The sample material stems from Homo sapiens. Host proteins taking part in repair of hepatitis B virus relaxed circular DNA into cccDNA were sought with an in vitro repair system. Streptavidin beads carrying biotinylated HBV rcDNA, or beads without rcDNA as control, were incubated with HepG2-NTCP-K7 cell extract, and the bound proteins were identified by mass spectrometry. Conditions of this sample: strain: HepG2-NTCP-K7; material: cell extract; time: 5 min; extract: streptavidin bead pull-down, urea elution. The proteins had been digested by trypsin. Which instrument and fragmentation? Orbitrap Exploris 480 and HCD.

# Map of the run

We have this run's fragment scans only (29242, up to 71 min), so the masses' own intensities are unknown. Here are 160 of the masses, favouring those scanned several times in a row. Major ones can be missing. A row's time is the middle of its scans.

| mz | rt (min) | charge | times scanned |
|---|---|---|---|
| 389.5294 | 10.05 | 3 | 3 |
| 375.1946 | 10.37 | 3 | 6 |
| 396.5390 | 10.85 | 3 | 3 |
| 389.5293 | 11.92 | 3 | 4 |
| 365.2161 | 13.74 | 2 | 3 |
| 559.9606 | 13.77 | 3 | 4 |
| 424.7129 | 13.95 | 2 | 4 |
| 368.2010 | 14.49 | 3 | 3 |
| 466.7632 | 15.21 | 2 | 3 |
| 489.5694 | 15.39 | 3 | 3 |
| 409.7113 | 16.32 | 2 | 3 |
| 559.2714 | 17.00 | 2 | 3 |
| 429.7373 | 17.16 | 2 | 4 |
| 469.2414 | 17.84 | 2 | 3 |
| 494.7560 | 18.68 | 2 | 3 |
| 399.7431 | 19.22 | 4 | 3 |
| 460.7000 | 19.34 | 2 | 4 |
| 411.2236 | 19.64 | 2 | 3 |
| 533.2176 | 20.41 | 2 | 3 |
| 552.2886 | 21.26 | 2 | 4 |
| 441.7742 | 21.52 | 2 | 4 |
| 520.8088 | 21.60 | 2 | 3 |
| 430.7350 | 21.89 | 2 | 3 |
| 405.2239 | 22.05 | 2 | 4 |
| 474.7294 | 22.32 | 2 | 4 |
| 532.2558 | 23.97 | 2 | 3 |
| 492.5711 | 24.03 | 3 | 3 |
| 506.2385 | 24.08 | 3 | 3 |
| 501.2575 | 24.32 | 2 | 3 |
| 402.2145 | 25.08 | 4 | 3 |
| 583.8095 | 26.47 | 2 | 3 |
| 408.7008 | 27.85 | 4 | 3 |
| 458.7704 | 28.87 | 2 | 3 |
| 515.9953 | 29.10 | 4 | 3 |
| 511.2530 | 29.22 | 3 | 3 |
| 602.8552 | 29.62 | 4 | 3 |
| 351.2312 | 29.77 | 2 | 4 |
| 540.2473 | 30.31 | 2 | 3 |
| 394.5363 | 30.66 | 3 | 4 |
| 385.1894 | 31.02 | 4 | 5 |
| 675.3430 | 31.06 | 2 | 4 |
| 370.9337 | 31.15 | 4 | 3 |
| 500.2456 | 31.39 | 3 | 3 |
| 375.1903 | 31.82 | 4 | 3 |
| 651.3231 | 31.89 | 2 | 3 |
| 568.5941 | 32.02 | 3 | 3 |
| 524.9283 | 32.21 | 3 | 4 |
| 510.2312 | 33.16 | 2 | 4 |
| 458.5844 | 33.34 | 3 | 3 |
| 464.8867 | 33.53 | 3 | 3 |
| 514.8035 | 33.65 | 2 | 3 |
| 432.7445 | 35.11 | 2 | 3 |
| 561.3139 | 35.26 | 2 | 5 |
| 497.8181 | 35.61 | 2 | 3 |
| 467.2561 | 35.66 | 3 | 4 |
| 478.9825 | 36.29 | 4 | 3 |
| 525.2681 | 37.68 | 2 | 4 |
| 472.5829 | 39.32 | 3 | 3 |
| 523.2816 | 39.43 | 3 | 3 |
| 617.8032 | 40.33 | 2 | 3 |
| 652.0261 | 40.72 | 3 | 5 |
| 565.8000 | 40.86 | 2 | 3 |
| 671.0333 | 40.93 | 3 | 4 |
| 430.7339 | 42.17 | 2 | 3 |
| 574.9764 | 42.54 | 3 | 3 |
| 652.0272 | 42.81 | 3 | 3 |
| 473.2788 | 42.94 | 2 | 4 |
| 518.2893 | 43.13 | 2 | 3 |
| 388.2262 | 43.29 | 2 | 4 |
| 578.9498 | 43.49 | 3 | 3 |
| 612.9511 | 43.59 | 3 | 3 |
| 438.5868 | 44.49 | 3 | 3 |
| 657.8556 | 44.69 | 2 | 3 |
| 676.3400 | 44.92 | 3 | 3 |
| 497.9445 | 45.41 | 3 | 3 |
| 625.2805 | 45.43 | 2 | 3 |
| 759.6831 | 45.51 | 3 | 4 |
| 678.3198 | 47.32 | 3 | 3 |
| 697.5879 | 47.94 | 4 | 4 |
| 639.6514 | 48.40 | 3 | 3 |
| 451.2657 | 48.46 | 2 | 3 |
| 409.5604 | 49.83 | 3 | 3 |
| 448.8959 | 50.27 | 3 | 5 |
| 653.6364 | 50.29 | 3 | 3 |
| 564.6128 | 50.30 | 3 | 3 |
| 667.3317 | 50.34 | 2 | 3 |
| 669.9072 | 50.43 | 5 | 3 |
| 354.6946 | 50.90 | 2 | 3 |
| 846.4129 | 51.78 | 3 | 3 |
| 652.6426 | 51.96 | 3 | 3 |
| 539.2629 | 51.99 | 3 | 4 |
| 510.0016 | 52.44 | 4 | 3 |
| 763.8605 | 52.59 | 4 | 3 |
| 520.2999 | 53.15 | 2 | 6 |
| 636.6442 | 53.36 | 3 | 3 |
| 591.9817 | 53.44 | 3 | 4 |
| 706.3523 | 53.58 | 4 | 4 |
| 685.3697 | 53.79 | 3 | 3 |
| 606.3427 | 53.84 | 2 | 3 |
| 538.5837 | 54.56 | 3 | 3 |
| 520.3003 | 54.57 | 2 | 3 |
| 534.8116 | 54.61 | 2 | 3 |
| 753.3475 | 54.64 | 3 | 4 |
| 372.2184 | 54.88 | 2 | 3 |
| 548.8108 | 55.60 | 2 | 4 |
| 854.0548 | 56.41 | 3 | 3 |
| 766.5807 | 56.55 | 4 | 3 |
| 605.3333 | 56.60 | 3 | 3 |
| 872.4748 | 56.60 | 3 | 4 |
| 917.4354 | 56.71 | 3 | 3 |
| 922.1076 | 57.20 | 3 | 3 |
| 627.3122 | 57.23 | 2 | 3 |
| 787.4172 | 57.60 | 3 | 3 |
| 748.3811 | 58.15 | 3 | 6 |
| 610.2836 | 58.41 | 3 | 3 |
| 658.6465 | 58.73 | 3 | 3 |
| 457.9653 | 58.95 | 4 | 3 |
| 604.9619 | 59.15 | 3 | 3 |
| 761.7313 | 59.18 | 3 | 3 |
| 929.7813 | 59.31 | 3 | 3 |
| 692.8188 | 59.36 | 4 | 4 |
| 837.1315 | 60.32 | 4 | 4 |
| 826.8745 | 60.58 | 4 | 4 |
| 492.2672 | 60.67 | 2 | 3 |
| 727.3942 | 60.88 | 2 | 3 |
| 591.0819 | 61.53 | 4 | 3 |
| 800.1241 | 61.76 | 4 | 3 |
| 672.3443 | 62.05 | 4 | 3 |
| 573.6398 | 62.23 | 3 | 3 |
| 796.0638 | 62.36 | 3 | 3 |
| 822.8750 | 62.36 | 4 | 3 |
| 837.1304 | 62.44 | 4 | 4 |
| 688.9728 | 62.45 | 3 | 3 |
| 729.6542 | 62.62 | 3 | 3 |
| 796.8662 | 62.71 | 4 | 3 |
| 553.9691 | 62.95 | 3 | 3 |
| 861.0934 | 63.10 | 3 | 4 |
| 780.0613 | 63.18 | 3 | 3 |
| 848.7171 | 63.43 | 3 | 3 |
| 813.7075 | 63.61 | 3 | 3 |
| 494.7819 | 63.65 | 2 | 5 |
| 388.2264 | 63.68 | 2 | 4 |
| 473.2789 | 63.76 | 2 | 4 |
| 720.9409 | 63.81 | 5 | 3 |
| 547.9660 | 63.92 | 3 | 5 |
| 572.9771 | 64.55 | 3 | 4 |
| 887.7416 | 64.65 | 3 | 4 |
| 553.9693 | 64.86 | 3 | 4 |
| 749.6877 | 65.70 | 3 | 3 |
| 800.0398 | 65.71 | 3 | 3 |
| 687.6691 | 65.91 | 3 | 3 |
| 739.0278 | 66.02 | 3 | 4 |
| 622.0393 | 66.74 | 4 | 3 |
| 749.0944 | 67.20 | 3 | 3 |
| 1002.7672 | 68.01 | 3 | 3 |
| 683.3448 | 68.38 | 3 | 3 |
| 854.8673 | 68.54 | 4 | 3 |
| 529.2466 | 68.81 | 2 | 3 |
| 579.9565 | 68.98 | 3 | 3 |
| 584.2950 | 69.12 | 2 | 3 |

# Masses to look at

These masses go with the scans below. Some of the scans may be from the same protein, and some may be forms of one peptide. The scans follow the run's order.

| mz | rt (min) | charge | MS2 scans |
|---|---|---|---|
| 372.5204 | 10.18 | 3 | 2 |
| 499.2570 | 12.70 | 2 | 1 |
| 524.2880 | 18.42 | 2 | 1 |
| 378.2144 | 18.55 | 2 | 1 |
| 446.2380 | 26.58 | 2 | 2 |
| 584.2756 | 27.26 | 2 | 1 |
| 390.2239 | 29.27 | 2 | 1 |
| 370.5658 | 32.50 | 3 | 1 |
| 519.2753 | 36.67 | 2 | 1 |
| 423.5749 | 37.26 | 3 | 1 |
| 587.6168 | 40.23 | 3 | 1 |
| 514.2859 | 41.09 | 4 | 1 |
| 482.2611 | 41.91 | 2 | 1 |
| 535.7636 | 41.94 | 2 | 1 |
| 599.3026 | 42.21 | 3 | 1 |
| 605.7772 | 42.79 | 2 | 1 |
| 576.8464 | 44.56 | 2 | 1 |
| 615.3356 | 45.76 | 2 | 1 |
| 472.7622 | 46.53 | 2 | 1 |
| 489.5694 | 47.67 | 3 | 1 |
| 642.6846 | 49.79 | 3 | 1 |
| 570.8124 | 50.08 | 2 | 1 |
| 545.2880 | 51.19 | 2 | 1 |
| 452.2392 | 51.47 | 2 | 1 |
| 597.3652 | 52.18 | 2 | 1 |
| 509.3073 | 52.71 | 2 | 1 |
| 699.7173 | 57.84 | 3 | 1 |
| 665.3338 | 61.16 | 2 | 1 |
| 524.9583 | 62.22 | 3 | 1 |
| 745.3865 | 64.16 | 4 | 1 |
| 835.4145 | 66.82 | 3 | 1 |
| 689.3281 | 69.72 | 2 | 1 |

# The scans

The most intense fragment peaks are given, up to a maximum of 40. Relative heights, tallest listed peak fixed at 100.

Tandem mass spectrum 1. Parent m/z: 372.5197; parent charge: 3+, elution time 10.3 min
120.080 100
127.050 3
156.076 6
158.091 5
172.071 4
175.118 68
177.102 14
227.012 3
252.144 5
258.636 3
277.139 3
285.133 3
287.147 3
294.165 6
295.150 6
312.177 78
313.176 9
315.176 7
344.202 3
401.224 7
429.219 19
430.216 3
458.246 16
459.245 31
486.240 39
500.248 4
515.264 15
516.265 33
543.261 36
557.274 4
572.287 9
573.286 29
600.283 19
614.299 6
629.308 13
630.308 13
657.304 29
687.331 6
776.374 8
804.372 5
Call: [-17.0265]-QRTSGSGFHR
Chance of being right: 0.75
Protein: Pre-mRNA-splicing regulator WTAP (WTAP, Q15007), if the peptide is right
Annotated peaks: 120.080 (imm(F)) | 158.091 (y1-NH3) | 175.118 (y1) | 258.636 (y4++) | 285.133 (int. FH) | 294.165 (y2-H2O) | 295.150 (y2-NH3) | 312.177 (y2) | 459.245 (y3) | 516.265 (y4) | 657.304 (b7) | 804.372 (b8)

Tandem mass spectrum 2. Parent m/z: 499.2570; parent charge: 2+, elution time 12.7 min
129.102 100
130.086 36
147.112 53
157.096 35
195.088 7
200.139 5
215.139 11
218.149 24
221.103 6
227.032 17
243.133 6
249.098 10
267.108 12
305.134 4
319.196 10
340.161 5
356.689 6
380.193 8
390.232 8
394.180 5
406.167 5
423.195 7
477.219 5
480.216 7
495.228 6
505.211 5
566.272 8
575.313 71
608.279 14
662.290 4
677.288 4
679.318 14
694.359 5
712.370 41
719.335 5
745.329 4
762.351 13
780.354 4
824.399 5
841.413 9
Call: [+43.0058]-LEHGQATAK
Chance of being right: 0.90
Protein: Epiplakin (EPPK1, P58107)
Annotated peaks: 129.102 (a1) | 130.086 (y1-NH3) | 147.112 (y1) | 157.096 (b1) | 195.088 (int. HG) | 200.139 (y2-H2O) | 218.149 (y2) | 249.098 (int. EH-H2O) | 267.108 (int. EH) | 319.196 (y3) | 340.161 (b6++) | 356.689 (y7++) | 390.232 (y4) | 394.180 (int. HGQA) | 423.195 (b3) | 480.216 (b4) | 575.313 (y6) | 608.279 (b5) | 662.290 (b6-NH3) | 679.318 (b6) | 694.359 (y7-H2O) | 712.370 (y7) | 762.351 (b7-H2O) | 780.354 (b7) | 841.413 (y8)

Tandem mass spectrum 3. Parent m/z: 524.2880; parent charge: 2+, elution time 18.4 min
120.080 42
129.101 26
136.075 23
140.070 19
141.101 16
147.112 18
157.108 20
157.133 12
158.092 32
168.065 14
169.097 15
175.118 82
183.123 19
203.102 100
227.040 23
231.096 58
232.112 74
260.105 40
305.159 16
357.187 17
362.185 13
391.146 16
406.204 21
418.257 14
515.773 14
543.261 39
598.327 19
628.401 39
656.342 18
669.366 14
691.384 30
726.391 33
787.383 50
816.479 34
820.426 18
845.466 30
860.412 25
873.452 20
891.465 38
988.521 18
Call: RAEGAIAGFR
Chance of being right: 0.99
Protein: Epiplakin (EPPK1, P58107)
Annotated peaks: 120.080 (imm(F)) | 157.108 (y1-H2O) | 158.092 (y1-NH3) | 175.118 (y1) | 305.159 (y2-NH3) | 357.187 (b3) | 362.185 (y3-NH3) | 515.773 (precursor-NH3++) | 598.327 (b6) | 669.366 (b7) | 691.384 (y7) | 726.391 (b8) | 820.426 (y8) | 873.452 (b9) | 891.465 (y9)

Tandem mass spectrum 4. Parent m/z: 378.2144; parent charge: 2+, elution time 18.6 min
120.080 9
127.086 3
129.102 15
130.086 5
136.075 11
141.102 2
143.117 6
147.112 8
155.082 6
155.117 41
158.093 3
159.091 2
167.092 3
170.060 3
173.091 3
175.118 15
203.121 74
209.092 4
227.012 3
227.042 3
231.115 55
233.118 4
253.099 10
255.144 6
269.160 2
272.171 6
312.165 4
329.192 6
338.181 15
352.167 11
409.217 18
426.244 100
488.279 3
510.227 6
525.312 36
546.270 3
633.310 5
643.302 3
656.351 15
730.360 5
Call: VMVPGPR
Chance of being right: 0.99
Protein: Epiplakin (EPPK1, P58107)
Annotated peaks: 127.086 (int. PG-CO) | 155.082 (int. PG) | 158.093 (y1-NH3) | 175.118 (y1) | 203.121 (a2) | 231.115 (b2) | 255.144 (y2-NH3) | 272.171 (y2) | 312.165 (y3-NH3) | 329.192 (y3) | 409.217 (y4-NH3) | 426.244 (y4) | 525.312 (y5) | 656.351 (y6)

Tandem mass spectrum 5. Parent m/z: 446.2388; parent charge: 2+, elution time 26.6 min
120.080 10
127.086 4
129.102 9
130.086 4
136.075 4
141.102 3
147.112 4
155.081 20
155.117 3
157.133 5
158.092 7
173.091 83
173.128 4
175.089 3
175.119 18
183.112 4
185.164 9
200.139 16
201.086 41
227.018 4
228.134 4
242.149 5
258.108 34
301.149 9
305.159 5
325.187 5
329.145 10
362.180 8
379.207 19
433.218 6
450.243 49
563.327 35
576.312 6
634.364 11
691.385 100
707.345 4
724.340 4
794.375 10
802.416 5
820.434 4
Compared with scan 3, this peptide measures about 156.10 Da lighter. Recurring here: scan 3's y1, y7 and y8. Shifted by that mass: scan 3's b3 to 201.086 (b2 here).
Call: AEGAIAGFR
Chance of being right: 0.99
Protein: Epiplakin (EPPK1, P58107)
Annotated peaks: 120.080 (imm(F)) | 158.092 (y1-NH3) | 173.091 (a2) | 175.119 (y1) | 201.086 (b2) | 242.149 (int. GAI) | 258.108 (b3) | 301.149 (a4) | 305.159 (y2-NH3) | 329.145 (b4) | 362.180 (y3-NH3) | 379.207 (y3) | 433.218 (y4-NH3) | 450.243 (y4) | 563.327 (y5) | 634.364 (y6) | 691.385 (y7) | 802.416 (y8-H2O) | 820.434 (y8)

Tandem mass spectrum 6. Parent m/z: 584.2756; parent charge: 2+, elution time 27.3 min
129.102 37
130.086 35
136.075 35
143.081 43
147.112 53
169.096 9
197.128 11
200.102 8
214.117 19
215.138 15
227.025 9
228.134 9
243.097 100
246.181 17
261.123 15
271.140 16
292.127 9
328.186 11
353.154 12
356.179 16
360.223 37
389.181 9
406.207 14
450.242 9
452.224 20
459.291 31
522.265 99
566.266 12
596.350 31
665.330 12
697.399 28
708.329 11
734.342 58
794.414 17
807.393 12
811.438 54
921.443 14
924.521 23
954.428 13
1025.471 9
Call: AAAGYPDPYSR
Chance of being right: 0.99
Protein: Epiplakin (EPPK1, P58107)
Annotated peaks: 136.075 (imm(Y)) | 143.081 (b2) | 200.102 (int. AAG) | 214.117 (b3) | 271.140 (b4) | 292.127 (int. AGY) | 389.181 (int. AGYP) | 522.265 (y4) | 734.342 (y6) | 954.428 (y8) | 1025.471 (y9)

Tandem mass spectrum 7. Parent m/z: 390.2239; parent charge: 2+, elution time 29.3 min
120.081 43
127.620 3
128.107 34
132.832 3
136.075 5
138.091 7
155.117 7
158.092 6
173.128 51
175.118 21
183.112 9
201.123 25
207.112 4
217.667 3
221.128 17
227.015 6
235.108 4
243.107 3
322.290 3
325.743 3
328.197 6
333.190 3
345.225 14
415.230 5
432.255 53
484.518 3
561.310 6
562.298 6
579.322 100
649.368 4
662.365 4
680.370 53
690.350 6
Call: VTFSGLR
Chance of being right: 0.98
Protein: Epiplakin (EPPK1, P58107)
Annotated peaks: 120.081 (imm(F)) | 158.092 (y1-NH3) | 173.128 (a2) | 175.118 (y1) | 183.112 (b2-H2O) | 201.123 (b2) | 207.112 (int. FS-CO) | 235.108 (int. FS) | 328.197 (y3-NH3) | 345.225 (y3) | 415.230 (y4-NH3) | 432.255 (y4) | 561.310 (y5-H2O) | 562.298 (y5-NH3) | 579.322 (y5) | 662.365 (y6-H2O) | 680.370 (y6)

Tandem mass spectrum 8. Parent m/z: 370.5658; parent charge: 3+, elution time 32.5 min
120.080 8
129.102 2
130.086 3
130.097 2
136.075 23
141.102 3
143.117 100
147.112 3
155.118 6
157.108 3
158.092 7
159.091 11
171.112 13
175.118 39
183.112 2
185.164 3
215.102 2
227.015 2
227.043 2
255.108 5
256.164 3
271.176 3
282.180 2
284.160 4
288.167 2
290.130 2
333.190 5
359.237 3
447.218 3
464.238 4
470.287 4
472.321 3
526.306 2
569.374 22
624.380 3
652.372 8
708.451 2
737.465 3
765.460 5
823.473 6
Call: GLVDRPLALR
Chance of being right: 0.99
Protein: Epiplakin (EPPK1, P58107)
Annotated peaks: 143.117 (a2) | 157.108 (y1-H2O) | 158.092 (y1-NH3) | 171.112 (b2) | 175.118 (y1) | 215.102 (int. VD) | 271.176 (y2-NH3) | 282.180 (int. PLA) | 359.237 (y3) | 470.287 (y8++) | 472.321 (y4) | 569.374 (y5) | 708.451 (y6-NH3) | 823.473 (y7-NH3)

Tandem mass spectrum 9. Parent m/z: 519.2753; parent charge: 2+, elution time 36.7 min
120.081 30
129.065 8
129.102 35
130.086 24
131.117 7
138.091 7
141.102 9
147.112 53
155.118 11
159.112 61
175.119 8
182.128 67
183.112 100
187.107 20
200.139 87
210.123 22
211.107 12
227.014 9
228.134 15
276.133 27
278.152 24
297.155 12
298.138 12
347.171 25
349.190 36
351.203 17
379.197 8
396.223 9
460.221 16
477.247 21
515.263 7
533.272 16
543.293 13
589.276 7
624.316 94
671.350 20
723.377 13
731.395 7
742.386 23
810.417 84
Call: QVSVFQAMK
Chance of being right: 0.99
Protein: Epiplakin (EPPK1, P58107)
Annotated peaks: 120.081 (imm(F)) | 129.102 (y1-H2O) | 130.086 (y1-NH3) | 147.112 (y1) | 159.112 (int. VS-CO) | 187.107 (int. VS) | 200.139 (a2) | 210.123 (b2-H2O) | 211.107 (b2-NH3) | 228.134 (b2) | 276.133 (int. FQ) | 278.152 (y2) | 297.155 (b3-H2O) | 298.138 (b3-NH3) | 347.171 (int. FQA) | 349.190 (y3) | 396.223 (b4-H2O) | 460.221 (y4-NH3) | 477.247 (y4) | 543.293 (b5-H2O) | 624.316 (y5) | 671.350 (b6-H2O) | 723.377 (y6) | 742.386 (b7-H2O) | 810.417 (y7)

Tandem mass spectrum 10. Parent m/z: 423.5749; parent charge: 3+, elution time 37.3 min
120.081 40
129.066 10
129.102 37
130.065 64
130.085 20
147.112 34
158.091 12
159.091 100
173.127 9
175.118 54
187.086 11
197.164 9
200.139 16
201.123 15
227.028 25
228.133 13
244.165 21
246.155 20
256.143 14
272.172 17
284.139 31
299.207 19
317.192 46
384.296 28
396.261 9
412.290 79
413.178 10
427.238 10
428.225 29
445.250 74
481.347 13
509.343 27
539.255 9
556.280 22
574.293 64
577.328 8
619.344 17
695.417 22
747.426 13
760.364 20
Call: KGLIPWEQAAR
Chance of being right: 0.99
Protein: Epiplakin (EPPK1, P58107)
Annotated peaks: 158.091 (y1-NH3) | 159.091 (imm(W)) | 175.118 (y1) | 246.155 (y2) | 256.143 (int. PW-CO) | 284.139 (int. PW) | 299.207 (b3) | 317.192 (y3) | 384.296 (a4) | 412.290 (b4) | 413.178 (int. PWE) | 427.238 (y4-H2O) | 428.225 (y4-NH3) | 445.250 (y4) | 481.347 (a5) | 509.343 (b5) | 556.280 (y5-H2O) | 574.293 (y5) | 695.417 (b6) | 760.364 (y6)

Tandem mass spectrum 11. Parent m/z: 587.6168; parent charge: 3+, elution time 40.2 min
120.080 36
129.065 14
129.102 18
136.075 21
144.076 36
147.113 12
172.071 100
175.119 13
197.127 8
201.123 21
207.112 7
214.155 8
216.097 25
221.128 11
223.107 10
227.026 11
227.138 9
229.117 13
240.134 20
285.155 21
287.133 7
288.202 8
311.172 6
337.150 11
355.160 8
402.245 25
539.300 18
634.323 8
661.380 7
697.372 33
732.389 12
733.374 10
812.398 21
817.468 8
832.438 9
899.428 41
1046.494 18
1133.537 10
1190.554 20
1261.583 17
Call: [+43.0058]-QLSQAGSFSDGTHGGLR
Chance of being right: 0.90
Protein: Epiplakin (EPPK1, P58107)
Annotated peaks: 120.080 (imm(F)) | 129.065 (int. AG) | 144.076 (a1) | 172.071 (b1) | 175.119 (y1) | 201.123 (int. LS) | 216.097 (int. SQ) | 285.155 (b2) | 287.133 (int. SQA) | 288.202 (y2) | 355.160 (b3-NH3) | 402.245 (y4) | 539.300 (y5) | 697.372 (y7) | 812.398 (y8) | 899.428 (y9) | 1046.494 (y10) | 1133.537 (y11) | 1190.554 (y12) | 1261.583 (y13)

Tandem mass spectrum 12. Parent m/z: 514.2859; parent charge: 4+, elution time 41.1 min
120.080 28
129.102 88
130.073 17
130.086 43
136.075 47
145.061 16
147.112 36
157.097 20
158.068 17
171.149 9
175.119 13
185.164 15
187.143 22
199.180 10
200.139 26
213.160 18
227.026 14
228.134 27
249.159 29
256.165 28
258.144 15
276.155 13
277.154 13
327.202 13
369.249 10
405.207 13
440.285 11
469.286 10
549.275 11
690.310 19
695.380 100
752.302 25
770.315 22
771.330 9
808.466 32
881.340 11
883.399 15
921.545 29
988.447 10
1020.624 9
Call: YLEGTGSVAGVVLLPEGHKK
Chance of being right: 0.90
Protein: Epiplakin (EPPK1, P58107)
Annotated peaks: 129.102 (y1-H2O) | 130.086 (y1-NH3) | 136.075 (imm(Y)) | 145.061 (int. GS) | 147.112 (y1) | 157.097 (int. GV) | 185.164 (int. VL-CO) | 213.160 (int. VL) | 228.134 (int. VAG) | 249.159 (a2) | 256.165 (int. GVV) | 258.144 (int. SVA) | 277.154 (b2) | 327.202 (int. VAGV) | 369.249 (int. GVVL) | 469.286 (y4) | 549.275 (int. PEGHK) | 690.310 (b7-H2O) | 695.380 (y6) | 808.466 (y7) | 921.545 (y8) | 1020.624 (y9)

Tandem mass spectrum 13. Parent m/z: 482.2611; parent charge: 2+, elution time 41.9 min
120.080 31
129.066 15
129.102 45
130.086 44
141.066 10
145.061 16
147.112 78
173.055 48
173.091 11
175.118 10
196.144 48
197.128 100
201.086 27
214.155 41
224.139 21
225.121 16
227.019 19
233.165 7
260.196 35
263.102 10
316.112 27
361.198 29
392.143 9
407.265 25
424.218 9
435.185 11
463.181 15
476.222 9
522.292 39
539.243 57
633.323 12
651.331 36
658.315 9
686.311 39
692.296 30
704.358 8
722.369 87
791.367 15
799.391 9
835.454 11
Call: QLAEDFLK
Chance of being right: 0.99
Protein: Probable ATP-dependent RNA helicase DDX5 (DDX5, P17844)
Annotated peaks: 120.080 (imm(F)) | 129.102 (y1-H2O) | 130.086 (y1-NH3) | 147.112 (y1) | 173.091 (int. AE-CO) | 201.086 (int. AE) | 214.155 (a2) | 224.139 (b2-H2O) | 225.121 (b2-NH3) | 260.196 (y2) | 263.102 (int. DF) | 316.112 (int. AED) | 392.143 (int. EDF) | 407.265 (y3) | 424.218 (b4-H2O) | 463.181 (int. AEDF) | 522.292 (y4) | 539.243 (b5-H2O) | 633.323 (y5-H2O) | 651.331 (y5) | 686.311 (b6-H2O) | 704.358 (y6-H2O) | 722.369 (y6) | 799.391 (b7-H2O) | 835.454 (y7)

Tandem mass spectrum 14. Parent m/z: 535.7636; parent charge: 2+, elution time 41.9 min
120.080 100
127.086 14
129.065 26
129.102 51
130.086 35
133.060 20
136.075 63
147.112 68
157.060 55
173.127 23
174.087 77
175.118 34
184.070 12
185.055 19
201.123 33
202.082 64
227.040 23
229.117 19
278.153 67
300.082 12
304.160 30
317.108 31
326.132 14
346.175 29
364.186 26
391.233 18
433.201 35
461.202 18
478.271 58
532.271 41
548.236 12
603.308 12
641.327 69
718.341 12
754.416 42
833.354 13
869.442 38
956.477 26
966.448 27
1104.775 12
Call: NSDLYSIMK
Chance of being right: 0.99
Protein: Aryl hydrocarbon receptor (AHR, P35869)
Annotated peaks: 129.102 (y1-H2O) | 130.086 (y1-NH3) | 136.075 (imm(Y)) | 147.112 (y1) | 173.127 (int. SI-CO) | 174.087 (a2) | 184.070 (b2-H2O) | 185.055 (b2-NH3) | 201.123 (int. SI) | 202.082 (b2) | 229.117 (int. DL) | 278.153 (y2) | 300.082 (b3-NH3) | 317.108 (b3) | 346.175 (int. LYS-H2O) | 364.186 (int. LYS) | 391.233 (y3) | 478.271 (y4) | 641.327 (y5) | 754.416 (y6) | 869.442 (y7) | 956.477 (y8)

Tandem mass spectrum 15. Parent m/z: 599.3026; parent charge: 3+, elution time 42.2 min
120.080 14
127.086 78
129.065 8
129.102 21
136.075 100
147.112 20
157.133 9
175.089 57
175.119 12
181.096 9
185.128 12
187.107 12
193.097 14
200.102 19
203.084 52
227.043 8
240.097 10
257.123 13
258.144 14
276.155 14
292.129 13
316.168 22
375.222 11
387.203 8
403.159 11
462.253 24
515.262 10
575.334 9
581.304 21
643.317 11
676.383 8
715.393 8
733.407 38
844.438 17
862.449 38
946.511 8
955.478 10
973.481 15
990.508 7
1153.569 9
Call: AMLAQQYQEGTLSVEK
Chance of being right: 0.99
Protein: Epiplakin (EPPK1, P58107)
Annotated peaks: 129.102 (y1-H2O) | 136.075 (imm(Y)) | 147.112 (y1) | 157.133 (int. LA-CO) | 175.089 (a2) | 185.128 (int. LA) | 187.107 (int. SV) | 200.102 (int. AQ) | 203.084 (b2) | 257.123 (int. QQ) | 258.144 (y2-H2O) | 276.155 (y2) | 292.129 (int. QY) | 316.168 (b3) | 375.222 (y3) | 387.203 (b4) | 462.253 (y4) | 515.262 (b5) | 575.334 (y5) | 643.317 (b6) | 676.383 (y6) | 715.393 (y7-H2O) | 733.407 (y7) | 844.438 (y8-H2O) | 862.449 (y8) | 973.481 (y9-NH3) | 990.508 (y9) | 1153.569 (y10)

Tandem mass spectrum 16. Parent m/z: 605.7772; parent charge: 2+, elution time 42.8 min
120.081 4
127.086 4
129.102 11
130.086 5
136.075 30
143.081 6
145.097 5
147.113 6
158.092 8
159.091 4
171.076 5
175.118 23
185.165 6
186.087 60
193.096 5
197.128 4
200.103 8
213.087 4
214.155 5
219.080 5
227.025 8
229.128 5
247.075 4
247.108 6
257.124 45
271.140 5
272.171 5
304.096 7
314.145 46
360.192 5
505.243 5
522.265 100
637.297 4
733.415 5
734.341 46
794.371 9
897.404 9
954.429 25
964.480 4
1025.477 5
Relative to scan 6, this peptide measures about 43.00 Da heavier. Shared peaks include that scan's y4, y6 and y8. Shifted by that mass: that scan's b2 to 186.087, b3 to 257.124, b4 to 314.145.
Call: [+43.0058]-AAAGYPDPYSR
Chance of being right: 0.90
Protein: Epiplakin (EPPK1, P58107)
Annotated peaks: 136.075 (imm(Y)) | 143.081 (int. AA) | 158.092 (a2) | 175.118 (y1) | 186.087 (b2) | 200.103 (int. AAG) | 213.087 (int. PD) | 229.128 (a3) | 257.124 (b3) | 314.145 (b4) | 505.243 (y4-NH3) | 522.265 (y4) | 637.297 (y5) | 734.341 (y6) | 897.404 (y7) | 954.429 (y8)

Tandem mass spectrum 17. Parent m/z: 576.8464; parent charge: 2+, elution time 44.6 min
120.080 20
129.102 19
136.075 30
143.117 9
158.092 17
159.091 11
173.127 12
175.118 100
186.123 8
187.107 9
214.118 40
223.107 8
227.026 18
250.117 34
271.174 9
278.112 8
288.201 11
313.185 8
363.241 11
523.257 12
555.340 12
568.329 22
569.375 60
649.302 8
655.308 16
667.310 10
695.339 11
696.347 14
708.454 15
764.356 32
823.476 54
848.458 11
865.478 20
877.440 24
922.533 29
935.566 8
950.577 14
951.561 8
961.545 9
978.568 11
Compared with scan 8, the neutral mass is about 43.00 Da heavier. Recurring here: scan 8's y1 and y5. Moved by the same mass: scan 8's b2 to 214.118.
Call: [+43.0058]-GLVDRPLALR
Chance of being right: 0.90
Protein: Epiplakin (EPPK1, P58107)
Annotated peaks: 158.092 (y1-NH3) | 175.118 (y1) | 186.123 (a2) | 214.118 (b2) | 271.174 (y2-NH3) | 288.201 (y2) | 313.185 (b3) | 363.241 (y6++) | 568.329 (precursor-NH3++) | 569.375 (y5) | 708.454 (y6-NH3) | 823.476 (y7-NH3) | 848.458 (b8-NH3) | 865.478 (b8) | 950.577 (a9) | 961.545 (b9-NH3) | 978.568 (b9)

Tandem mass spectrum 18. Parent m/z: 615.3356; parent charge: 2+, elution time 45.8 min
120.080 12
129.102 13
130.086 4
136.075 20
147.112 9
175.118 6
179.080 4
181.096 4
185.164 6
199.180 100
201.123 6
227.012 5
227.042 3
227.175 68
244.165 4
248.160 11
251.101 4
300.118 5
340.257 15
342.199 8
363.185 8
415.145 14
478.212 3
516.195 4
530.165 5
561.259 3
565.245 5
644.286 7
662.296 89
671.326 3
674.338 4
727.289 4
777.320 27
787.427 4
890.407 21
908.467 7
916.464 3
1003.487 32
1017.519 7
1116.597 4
Call: LILLDPSDDTK
Chance of being right: 0.99
Protein: Epiplakin (EPPK1, P58107)
Annotated peaks: 129.102 (y1-H2O) | 130.086 (y1-NH3) | 147.112 (y1) | 199.180 (a2) | 227.175 (b2) | 248.160 (y2) | 300.118 (int. DPS) | 340.257 (b3) | 342.199 (int. LLD) | 363.185 (y3) | 415.145 (int. DPSD) | 478.212 (y4) | 516.195 (int. PSDDT) | 565.245 (y5) | 644.286 (y6-H2O) | 662.296 (y6) | 777.320 (y7) | 890.407 (y8) | 1003.487 (y9)

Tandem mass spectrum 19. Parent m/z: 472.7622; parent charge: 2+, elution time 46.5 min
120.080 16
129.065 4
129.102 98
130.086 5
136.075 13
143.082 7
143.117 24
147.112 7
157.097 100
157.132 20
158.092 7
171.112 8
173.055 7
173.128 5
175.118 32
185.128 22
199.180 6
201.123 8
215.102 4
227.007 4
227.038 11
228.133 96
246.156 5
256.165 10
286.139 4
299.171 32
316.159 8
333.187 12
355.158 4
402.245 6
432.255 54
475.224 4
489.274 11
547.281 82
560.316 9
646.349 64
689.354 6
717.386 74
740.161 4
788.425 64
Call: [+43.0058]-LAAVDVSAR
Chance of being right: 0.90
Protein: Epiplakin (EPPK1, P58107)
Annotated peaks: 129.102 (a1) | 143.082 (int. AA) | 143.117 (int. AV-CO) | 157.097 (b1) | 158.092 (y1-NH3) | 171.112 (int. AV) | 175.118 (y1) | 215.102 (int. VD) | 228.133 (b2) | 246.156 (y2) | 286.139 (int. AVD) | 299.171 (b3) | 316.159 (y3-NH3) | 333.187 (y3) | 432.255 (y4) | 547.281 (y5) | 646.349 (y6) | 717.386 (y7) | 788.425 (y8)

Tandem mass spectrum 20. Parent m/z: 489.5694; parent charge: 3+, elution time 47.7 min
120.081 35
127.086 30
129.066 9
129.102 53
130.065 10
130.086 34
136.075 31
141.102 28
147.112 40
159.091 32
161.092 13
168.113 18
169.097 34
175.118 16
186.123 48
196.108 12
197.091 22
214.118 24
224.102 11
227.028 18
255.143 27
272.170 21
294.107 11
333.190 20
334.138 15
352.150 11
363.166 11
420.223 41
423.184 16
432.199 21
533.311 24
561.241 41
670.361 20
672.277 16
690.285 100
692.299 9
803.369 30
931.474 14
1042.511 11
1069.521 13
Call: TSYAQLLEEC[+57.0215]PR
Chance of being right: 0.99
Protein: Epiplakin (EPPK1, P58107)
Annotated peaks: 136.075 (imm(Y)) | 161.092 (a2) | 175.118 (y1) | 255.143 (y2-NH3) | 272.170 (y2) | 334.138 (b3-H2O) | 352.150 (b3) | 363.166 (int. YAQ) | 423.184 (b4) | 432.199 (y3) | 561.241 (y4) | 672.277 (y5-H2O) | 690.285 (y5) | 803.369 (y6)

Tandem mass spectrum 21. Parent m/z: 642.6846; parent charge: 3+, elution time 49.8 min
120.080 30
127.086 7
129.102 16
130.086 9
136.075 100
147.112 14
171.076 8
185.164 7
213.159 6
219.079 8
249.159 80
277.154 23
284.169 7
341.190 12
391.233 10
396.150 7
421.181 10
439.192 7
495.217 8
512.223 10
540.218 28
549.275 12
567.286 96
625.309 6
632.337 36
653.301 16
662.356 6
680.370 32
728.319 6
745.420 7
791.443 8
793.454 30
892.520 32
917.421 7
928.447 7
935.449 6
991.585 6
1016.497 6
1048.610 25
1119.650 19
Compared with scan 12, this peptide measures about 128.08 Da lighter. The peaks in common include scan 12's b2 and y1. Shifted by that mass: scan 12's y6 to 567.286 (y5 here), y7 to 680.370 (y6 here), y8 to 793.454 (y7 here).
Call: YLEGTGSVAGVVLLPEGHK
Chance of being right: 0.99
Protein: Epiplakin (EPPK1, P58107)
Annotated peaks: 129.102 (y1-H2O) | 130.086 (y1-NH3) | 136.075 (imm(Y)) | 147.112 (y1) | 185.164 (int. VL-CO) | 213.159 (int. VL) | 249.159 (a2) | 277.154 (b2) | 284.169 (y2) | 341.190 (y3) | 421.181 (int. PEGH) | 549.275 (y5-H2O) | 567.286 (y5) | 662.356 (y6-H2O) | 680.370 (y6) | 793.454 (y7) | 892.520 (y8) | 935.449 (b10) | 991.585 (y9) | 1016.497 (b11-H2O) | 1048.610 (y10) | 1119.650 (y11)

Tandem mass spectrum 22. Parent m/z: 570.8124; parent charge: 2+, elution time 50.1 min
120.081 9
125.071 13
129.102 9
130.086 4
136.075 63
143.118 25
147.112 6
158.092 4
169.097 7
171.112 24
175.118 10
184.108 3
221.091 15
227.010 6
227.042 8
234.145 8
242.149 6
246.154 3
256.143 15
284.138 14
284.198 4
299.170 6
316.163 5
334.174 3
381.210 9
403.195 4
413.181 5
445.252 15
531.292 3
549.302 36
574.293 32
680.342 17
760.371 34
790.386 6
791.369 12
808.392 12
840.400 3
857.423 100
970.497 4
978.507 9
Compared with scan 10, this peptide measures about 128.09 Da lighter. Shared peaks include scan 10's y1, y2, y4, y5 and y6. Shifted by that mass: scan 10's b3 to 171.112 (b2 here), b4 to 284.198 (b3 here).
Call: GLIPWEQAAR
Chance of being right: 0.99
Protein: Epiplakin (EPPK1, P58107)
Annotated peaks: 143.118 (a2) | 158.092 (y1-NH3) | 171.112 (b2) | 175.118 (y1) | 246.154 (y2) | 256.143 (int. PW-CO) | 284.138 (int. PW) | 284.198 (b3) | 413.181 (int. PWE) | 445.252 (y4) | 574.293 (y5) | 760.371 (y6) | 840.400 (y7-NH3) | 857.423 (y7) | 970.497 (y8)
Probably mixed in: YGIQMPAFSK (2+), giving 147.112 (y1) | 221.091 (b2) | 234.145 (y2) | 334.174 (b3) | 381.210 (y3) | 549.302 (y5) | 680.342 (y6) | 978.507 (y9)

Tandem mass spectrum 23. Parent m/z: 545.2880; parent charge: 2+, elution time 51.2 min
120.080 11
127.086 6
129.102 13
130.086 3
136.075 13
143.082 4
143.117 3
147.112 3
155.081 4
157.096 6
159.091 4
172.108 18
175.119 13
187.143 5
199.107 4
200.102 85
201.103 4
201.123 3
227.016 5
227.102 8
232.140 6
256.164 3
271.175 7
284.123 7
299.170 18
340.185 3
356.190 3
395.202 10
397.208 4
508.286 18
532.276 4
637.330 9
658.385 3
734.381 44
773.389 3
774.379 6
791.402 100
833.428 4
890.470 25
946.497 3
Call: [+43.0058]-GVVGPELYGR
Chance of being right: 0.85
Protein: Epiplakin (EPPK1, P58107)
Annotated peaks: 127.086 (int. GP-CO) | 129.102 (int. VG-CO) | 136.075 (imm(Y)) | 155.081 (int. GP) | 157.096 (int. VG) | 172.108 (a2) | 175.119 (y1) | 199.107 (int. PE-CO) | 200.102 (b2) | 227.102 (int. PE) | 232.140 (y2) | 256.164 (int. VVG) | 271.175 (a3) | 284.123 (int. GPE) | 299.170 (b3) | 340.185 (int. PEL) | 356.190 (b4) | 395.202 (y3) | 397.208 (int. GPEL) | 508.286 (y4) | 637.330 (y5) | 734.381 (y6) | 773.389 (y7-H2O) | 774.379 (y7-NH3) | 791.402 (y7) | 890.470 (y8)

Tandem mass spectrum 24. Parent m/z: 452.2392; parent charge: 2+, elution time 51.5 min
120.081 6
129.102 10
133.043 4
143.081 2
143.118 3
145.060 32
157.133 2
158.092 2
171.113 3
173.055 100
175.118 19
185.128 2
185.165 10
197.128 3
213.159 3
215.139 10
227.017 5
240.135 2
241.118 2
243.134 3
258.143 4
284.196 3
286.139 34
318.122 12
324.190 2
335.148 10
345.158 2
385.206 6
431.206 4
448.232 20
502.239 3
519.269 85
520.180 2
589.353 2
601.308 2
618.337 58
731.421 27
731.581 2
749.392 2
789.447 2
Call: [+43.0058]-ELVALC[+57.0215]R
Chance of being right: 0.90
Protein: Epiplakin (EPPK1, P58107)
Annotated peaks: 133.043 (imm(C(cam))) | 143.118 (int. VA-CO) | 145.060 (a1) | 157.133 (int. AL-CO) | 158.092 (y1-NH3) | 171.113 (int. VA) | 173.055 (b1) | 175.118 (y1) | 185.128 (int. AL) | 185.165 (int. LV-CO) | 213.159 (int. LV) | 258.143 (a2) | 284.196 (int. LVA) | 286.139 (b2) | 318.122 (y2-NH3) | 335.148 (y2) | 345.158 (int. ALC[+57.0215]) | 385.206 (b3) | 431.206 (y3-NH3) | 448.232 (y3) | 502.239 (y4-NH3) | 519.269 (y4) | 601.308 (y5-NH3) | 618.337 (y5) | 731.421 (y6)

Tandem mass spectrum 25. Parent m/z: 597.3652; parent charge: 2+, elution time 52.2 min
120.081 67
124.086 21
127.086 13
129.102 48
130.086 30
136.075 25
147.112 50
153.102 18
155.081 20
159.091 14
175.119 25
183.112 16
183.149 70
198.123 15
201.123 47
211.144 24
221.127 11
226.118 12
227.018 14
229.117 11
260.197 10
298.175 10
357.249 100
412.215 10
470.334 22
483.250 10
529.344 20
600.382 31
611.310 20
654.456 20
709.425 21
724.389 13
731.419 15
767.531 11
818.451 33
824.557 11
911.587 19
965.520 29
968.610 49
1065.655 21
Call: [+57.0215]-APGSGLALLPLK
Chance of being right: 0.85
Protein: Epiplakin (EPPK1, P58107)
Annotated peaks: 129.102 (y1-H2O) | 130.086 (y1-NH3) | 147.112 (y1) | 198.123 (a2) | 226.118 (b2) | 260.197 (y2) | 357.249 (y3) | 412.215 (int. PGSGL) | 470.334 (y4) | 611.310 (b7) | 654.456 (y6) | 724.389 (b8) | 767.531 (y7) | 824.557 (y8) | 911.587 (y9) | 968.610 (y10) | 1065.655 (y11)

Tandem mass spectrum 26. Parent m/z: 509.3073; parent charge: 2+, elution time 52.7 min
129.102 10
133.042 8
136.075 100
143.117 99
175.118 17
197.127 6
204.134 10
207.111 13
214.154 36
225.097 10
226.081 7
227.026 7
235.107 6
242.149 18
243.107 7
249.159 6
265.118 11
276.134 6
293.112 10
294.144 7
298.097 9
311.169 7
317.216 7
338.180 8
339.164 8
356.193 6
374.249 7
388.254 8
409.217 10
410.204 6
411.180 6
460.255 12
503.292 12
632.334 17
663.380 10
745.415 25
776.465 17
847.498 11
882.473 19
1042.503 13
Call: [+57.0215]-LALFQAIGK
Chance of being right: 0.85
Protein: Epiplakin (EPPK1, P58107)
Annotated peaks: 129.102 (y1-H2O) | 143.117 (a1) | 204.134 (y2) | 214.154 (a2) | 242.149 (b2) | 317.216 (y3) | 388.254 (y4) | 460.255 (int. ALFQ) | 663.380 (y6) | 776.465 (y7) | 847.498 (y8)

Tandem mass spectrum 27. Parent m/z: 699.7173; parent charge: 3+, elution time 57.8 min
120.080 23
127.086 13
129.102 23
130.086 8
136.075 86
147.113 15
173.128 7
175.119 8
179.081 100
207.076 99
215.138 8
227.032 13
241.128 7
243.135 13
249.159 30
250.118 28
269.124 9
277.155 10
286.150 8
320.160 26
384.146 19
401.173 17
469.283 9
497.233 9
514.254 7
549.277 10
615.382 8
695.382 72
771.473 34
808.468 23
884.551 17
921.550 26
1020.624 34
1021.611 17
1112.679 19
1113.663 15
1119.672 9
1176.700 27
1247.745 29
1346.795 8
Relative to scan 12, the neutral mass is about 43.02 Da heavier. Shared peaks include scan 12's y1, y4, y6, y7, y8 and y9.
Call: [+43.0058]-YLEGTGSVAGVVLLPEGHKK
Chance of being right: 0.85
Protein: Epiplakin (EPPK1, P58107)
Annotated peaks: 129.102 (y1-H2O) | 130.086 (y1-NH3) | 136.075 (imm(Y)) | 147.113 (y1) | 179.081 (a1) | 207.076 (b1) | 215.138 (int. LE-CO) | 243.135 (int. LE) | 320.160 (b2) | 469.283 (y4) | 549.277 (int. PEGHK) | 615.382 (y12-H2O++) | 695.382 (y6) | 808.468 (y7) | 921.550 (y8) | 1020.624 (y9) | 1119.672 (y10) | 1176.700 (y11) | 1247.745 (y12) | 1346.795 (y13)

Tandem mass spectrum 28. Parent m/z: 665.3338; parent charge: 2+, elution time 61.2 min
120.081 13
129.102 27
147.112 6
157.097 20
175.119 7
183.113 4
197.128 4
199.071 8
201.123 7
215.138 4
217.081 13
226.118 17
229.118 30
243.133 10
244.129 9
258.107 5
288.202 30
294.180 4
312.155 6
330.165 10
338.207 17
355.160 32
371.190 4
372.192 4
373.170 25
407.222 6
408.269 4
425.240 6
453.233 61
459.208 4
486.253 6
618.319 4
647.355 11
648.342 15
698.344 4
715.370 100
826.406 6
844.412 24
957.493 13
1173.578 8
Call: [+43.0058]-LSELEPGTGDLR
Chance of being right: 0.90
Protein: Epiplakin (EPPK1, P58107)
Annotated peaks: 129.102 (a1) | 157.097 (b1) | 175.119 (y1) | 199.071 (int. SE-H2O) | 201.123 (int. DL-CO) | 215.138 (int. EL-CO) | 217.081 (int. SE) | 226.118 (b2-H2O) | 229.118 (int. DL) | 243.133 (int. EL) | 244.129 (b2) | 288.202 (y2) | 312.155 (int. SEL-H2O) | 330.165 (int. SEL) | 355.160 (b3-H2O) | 373.170 (b3) | 459.208 (int. SELE) | 486.253 (b4) | 618.319 (y6) | 698.344 (y7-NH3) | 715.370 (y7) | 826.406 (y8-H2O) | 844.412 (y8) | 957.493 (y9) | 1173.578 (y11)

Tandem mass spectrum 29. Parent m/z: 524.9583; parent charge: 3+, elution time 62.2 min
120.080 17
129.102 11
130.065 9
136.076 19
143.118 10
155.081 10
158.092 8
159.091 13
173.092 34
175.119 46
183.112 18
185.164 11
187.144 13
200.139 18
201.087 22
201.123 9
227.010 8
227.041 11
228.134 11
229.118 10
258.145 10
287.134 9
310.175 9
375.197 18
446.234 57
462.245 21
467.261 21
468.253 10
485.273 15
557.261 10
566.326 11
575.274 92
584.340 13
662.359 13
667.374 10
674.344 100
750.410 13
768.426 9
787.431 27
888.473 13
Call: QVVSAVTTLVEAAER
Chance of being right: 0.99
Protein: Epiplakin (EPPK1, P58107)
Annotated peaks: 158.092 (y1-NH3) | 173.092 (int. EA-CO) | 175.119 (y1) | 183.112 (int. VT-H2O) | 200.139 (a2) | 201.087 (int. EA) | 201.123 (int. VT) | 228.134 (b2) | 229.118 (int. VE) | 258.145 (int. VSA) | 287.134 (y2-NH3) | 310.175 (b3-NH3) | 375.197 (y3) | 446.234 (y4) | 467.261 (b5-H2O) | 485.273 (b5) | 557.261 (y5-H2O) | 566.326 (b6-H2O) | 575.274 (y5) | 584.340 (b6) | 667.374 (b7-H2O) | 674.344 (y6) | 768.426 (b8-H2O) | 787.431 (y7) | 888.473 (y8)

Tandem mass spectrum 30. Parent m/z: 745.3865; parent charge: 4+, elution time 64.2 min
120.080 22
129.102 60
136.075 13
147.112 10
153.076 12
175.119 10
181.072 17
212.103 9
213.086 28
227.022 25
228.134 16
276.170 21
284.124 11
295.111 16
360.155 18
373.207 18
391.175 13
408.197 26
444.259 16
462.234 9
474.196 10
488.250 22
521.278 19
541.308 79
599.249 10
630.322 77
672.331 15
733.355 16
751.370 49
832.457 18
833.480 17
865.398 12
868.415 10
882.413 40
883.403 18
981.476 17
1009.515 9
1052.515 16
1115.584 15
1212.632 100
Call: [+43.0058]-HNLITEMVALNPDFKPPADYKPPATR
Chance of being right: 0.90
Protein: Splicing factor 1 (SF1, Q15637)
Annotated peaks: 120.080 (imm(F)) | 136.075 (imm(Y)) | 153.076 (a1) | 175.119 (y1) | 181.072 (b1) | 212.103 (int. NP) | 213.086 (int. PD) | 228.134 (int. NL) | 276.170 (y2) | 284.124 (int. PAD) | 295.111 (b2) | 360.155 (int. EMV) | 391.175 (b3-NH3) | 408.197 (b3) | 444.259 (y4) | 474.196 (int. NPDF) | 488.250 (int. PDFK) | 521.278 (b4) | 541.308 (y5) | 672.331 (int. PPADYK) | 733.355 (b6-H2O) | 751.370 (b6) | 832.457 (y7) | 865.398 (b7-NH3) | 882.413 (b7) | 981.476 (b8) | 1052.515 (b9) | 1115.584 (y10) | 1212.632 (y11)

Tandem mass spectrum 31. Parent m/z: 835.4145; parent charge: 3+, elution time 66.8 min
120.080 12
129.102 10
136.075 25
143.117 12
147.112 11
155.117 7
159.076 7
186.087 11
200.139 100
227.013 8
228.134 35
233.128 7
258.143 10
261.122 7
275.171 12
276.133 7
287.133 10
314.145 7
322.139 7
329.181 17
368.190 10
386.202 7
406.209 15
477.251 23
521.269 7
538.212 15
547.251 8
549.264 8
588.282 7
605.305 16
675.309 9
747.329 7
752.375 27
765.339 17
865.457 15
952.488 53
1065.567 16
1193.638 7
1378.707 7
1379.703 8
Call: [+57.0215]-AVTGYTDPYTGQQISLFQAMQK
Chance of being right: 0.40
Protein: Epiplakin (EPPK1, P58107), if the peptide is right
Annotated peaks: 120.080 (imm(F)) | 129.102 (y1-H2O) | 136.075 (imm(Y)) | 147.112 (y1) | 159.076 (int. TG) | 186.087 (int. GQ) | 200.139 (a2) | 228.134 (b2) | 233.128 (int. PY-CO) | 258.143 (y2-NH3) | 261.122 (int. PY) | 275.171 (y2) | 276.133 (int. FQ) | 287.133 (int. TGQ) | 314.145 (int. GQQ) | 322.139 (int. TGY) | 329.181 (b3) | 368.190 (b4-H2O) | 386.202 (b4) | 406.209 (y3) | 477.251 (y4) | 521.269 (a5) | 547.251 (int. PYTGQ) | 549.264 (b5) | 588.282 (y5-NH3) | 605.305 (y5) | 675.309 (int. PYTGQQ) | 747.329 (b7-H2O) | 752.375 (y6) | 765.339 (b7) | 865.457 (y7) | 952.488 (y8) | 1065.567 (y9) | 1193.638 (y10) | 1378.707 (y12) | 1379.703 (y12 isotope)

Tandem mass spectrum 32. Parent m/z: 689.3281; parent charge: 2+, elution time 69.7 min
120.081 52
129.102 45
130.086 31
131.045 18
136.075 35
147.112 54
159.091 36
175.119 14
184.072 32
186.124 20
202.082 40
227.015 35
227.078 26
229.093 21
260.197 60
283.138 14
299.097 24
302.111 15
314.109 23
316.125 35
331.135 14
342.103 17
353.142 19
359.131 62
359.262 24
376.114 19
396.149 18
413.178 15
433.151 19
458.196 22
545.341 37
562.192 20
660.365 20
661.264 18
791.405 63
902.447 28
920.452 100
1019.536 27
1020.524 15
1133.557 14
Call: [+43.0058]-SNNVEMDWVLK
Chance of being right: 0.90
Protein: Heterogeneous nuclear ribonucleoprotein H (HNRNPH1, P31943)
Annotated peaks: 129.102 (y1-H2O) | 130.086 (y1-NH3) | 131.045 (b1) | 147.112 (y1) | 159.091 (imm(W)) | 227.078 (b2-H2O) | 229.093 (int. NN) | 260.197 (y2) | 302.111 (int. DW) | 331.135 (a3) | 342.103 (b3-NH3) | 359.131 (b3) | 359.262 (y3) | 376.114 (int. EMD) | 433.151 (int. MDW) | 458.196 (b4) | 545.341 (y4) | 562.192 (int. EMDW) | 660.365 (y5) | 791.405 (y6) | 902.447 (y7-H2O) | 920.452 (y7) | 1019.536 (y8) | 1133.557 (y9)

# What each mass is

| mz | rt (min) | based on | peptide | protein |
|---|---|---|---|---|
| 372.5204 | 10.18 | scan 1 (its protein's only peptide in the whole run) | [-17.0265]-QRTSGSGFHR (uncertain) | WTAP, if the peptide is right (rests on one peptide) |
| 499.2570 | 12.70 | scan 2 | [+43.0058]-LEHGQATAK | EPPK1 |
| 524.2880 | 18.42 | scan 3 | RAEGAIAGFR | EPPK1 |
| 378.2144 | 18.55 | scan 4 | VMVPGPR | EPPK1 |
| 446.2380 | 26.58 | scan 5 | AEGAIAGFR | EPPK1 |
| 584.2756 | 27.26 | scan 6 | AAAGYPDPYSR | EPPK1 |
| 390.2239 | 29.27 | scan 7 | VTFSGLR | EPPK1 |
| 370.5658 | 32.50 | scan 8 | GLVDRPLALR | EPPK1 |
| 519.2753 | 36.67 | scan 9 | QVSVFQAMK | EPPK1 |
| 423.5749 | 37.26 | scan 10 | KGLIPWEQAAR | EPPK1 |
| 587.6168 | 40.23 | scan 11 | [+43.0058]-QLSQAGSFSDGTHGGLR | EPPK1 |
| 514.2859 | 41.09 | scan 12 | YLEGTGSVAGVVLLPEGHKK | EPPK1 |
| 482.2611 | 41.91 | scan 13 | QLAEDFLK | DDX5 |
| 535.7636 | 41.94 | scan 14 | NSDLYSIMK | AHR |
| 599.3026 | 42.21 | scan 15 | AMLAQQYQEGTLSVEK | EPPK1 |
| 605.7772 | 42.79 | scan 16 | [+43.0058]-AAAGYPDPYSR | EPPK1 |
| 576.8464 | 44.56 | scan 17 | [+43.0058]-GLVDRPLALR | EPPK1 |
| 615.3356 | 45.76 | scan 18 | LILLDPSDDTK | EPPK1 |
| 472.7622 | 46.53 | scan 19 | [+43.0058]-LAAVDVSAR | EPPK1 |
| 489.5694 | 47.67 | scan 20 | TSYAQLLEEC[+57.0215]PR | EPPK1 |
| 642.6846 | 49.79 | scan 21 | YLEGTGSVAGVVLLPEGHK | EPPK1 |
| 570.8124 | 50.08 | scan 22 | GLIPWEQAAR | EPPK1 |
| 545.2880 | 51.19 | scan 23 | [+43.0058]-GVVGPELYGR | EPPK1 |
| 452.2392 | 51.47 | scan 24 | [+43.0058]-ELVALC[+57.0215]R | EPPK1 |
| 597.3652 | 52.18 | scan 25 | [+57.0215]-APGSGLALLPLK | EPPK1 |
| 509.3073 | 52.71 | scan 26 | [+57.0215]-LALFQAIGK | EPPK1 |
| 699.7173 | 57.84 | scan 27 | [+43.0058]-YLEGTGSVAGVVLLPEGHKK | EPPK1 |
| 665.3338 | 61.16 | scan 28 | [+43.0058]-LSELEPGTGDLR | EPPK1 |
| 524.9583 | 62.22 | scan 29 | QVVSAVTTLVEAAER | EPPK1 |
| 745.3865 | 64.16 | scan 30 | [+43.0058]-HNLITEMVALNPDFKPPADYKPPATR | SF1 |
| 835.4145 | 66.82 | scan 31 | [+57.0215]-AVTGYTDPYTGQQISLFQAMQK (only a guess) | EPPK1, if the peptide is right |
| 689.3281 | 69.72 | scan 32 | [+43.0058]-SNNVEMDWVLK | HNRNPH1 |

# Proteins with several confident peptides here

- Scans 2, 3, 4, 5, 6, 7, 8, 9, 10, 11, 12, 15, 16, 17, 18, 19, 20, 21, 22, 23, 24, 25, 26, 27, 28 and 29: 23 peptides of Epiplakin (EPPK1, P58107). These scans cover residues 131-139, 188-199, 221-232, 266-274, 280-299, 384-393, 431-447, 525-540, 558-564, 586-594, 755-765, 991-1000, 1003-1012, 1019-1038, 1093-1104, 1194-1200, 1323-1333, 1485-1491 and 1500-1514 of its 5088 residues. Scan 31 may belong here too.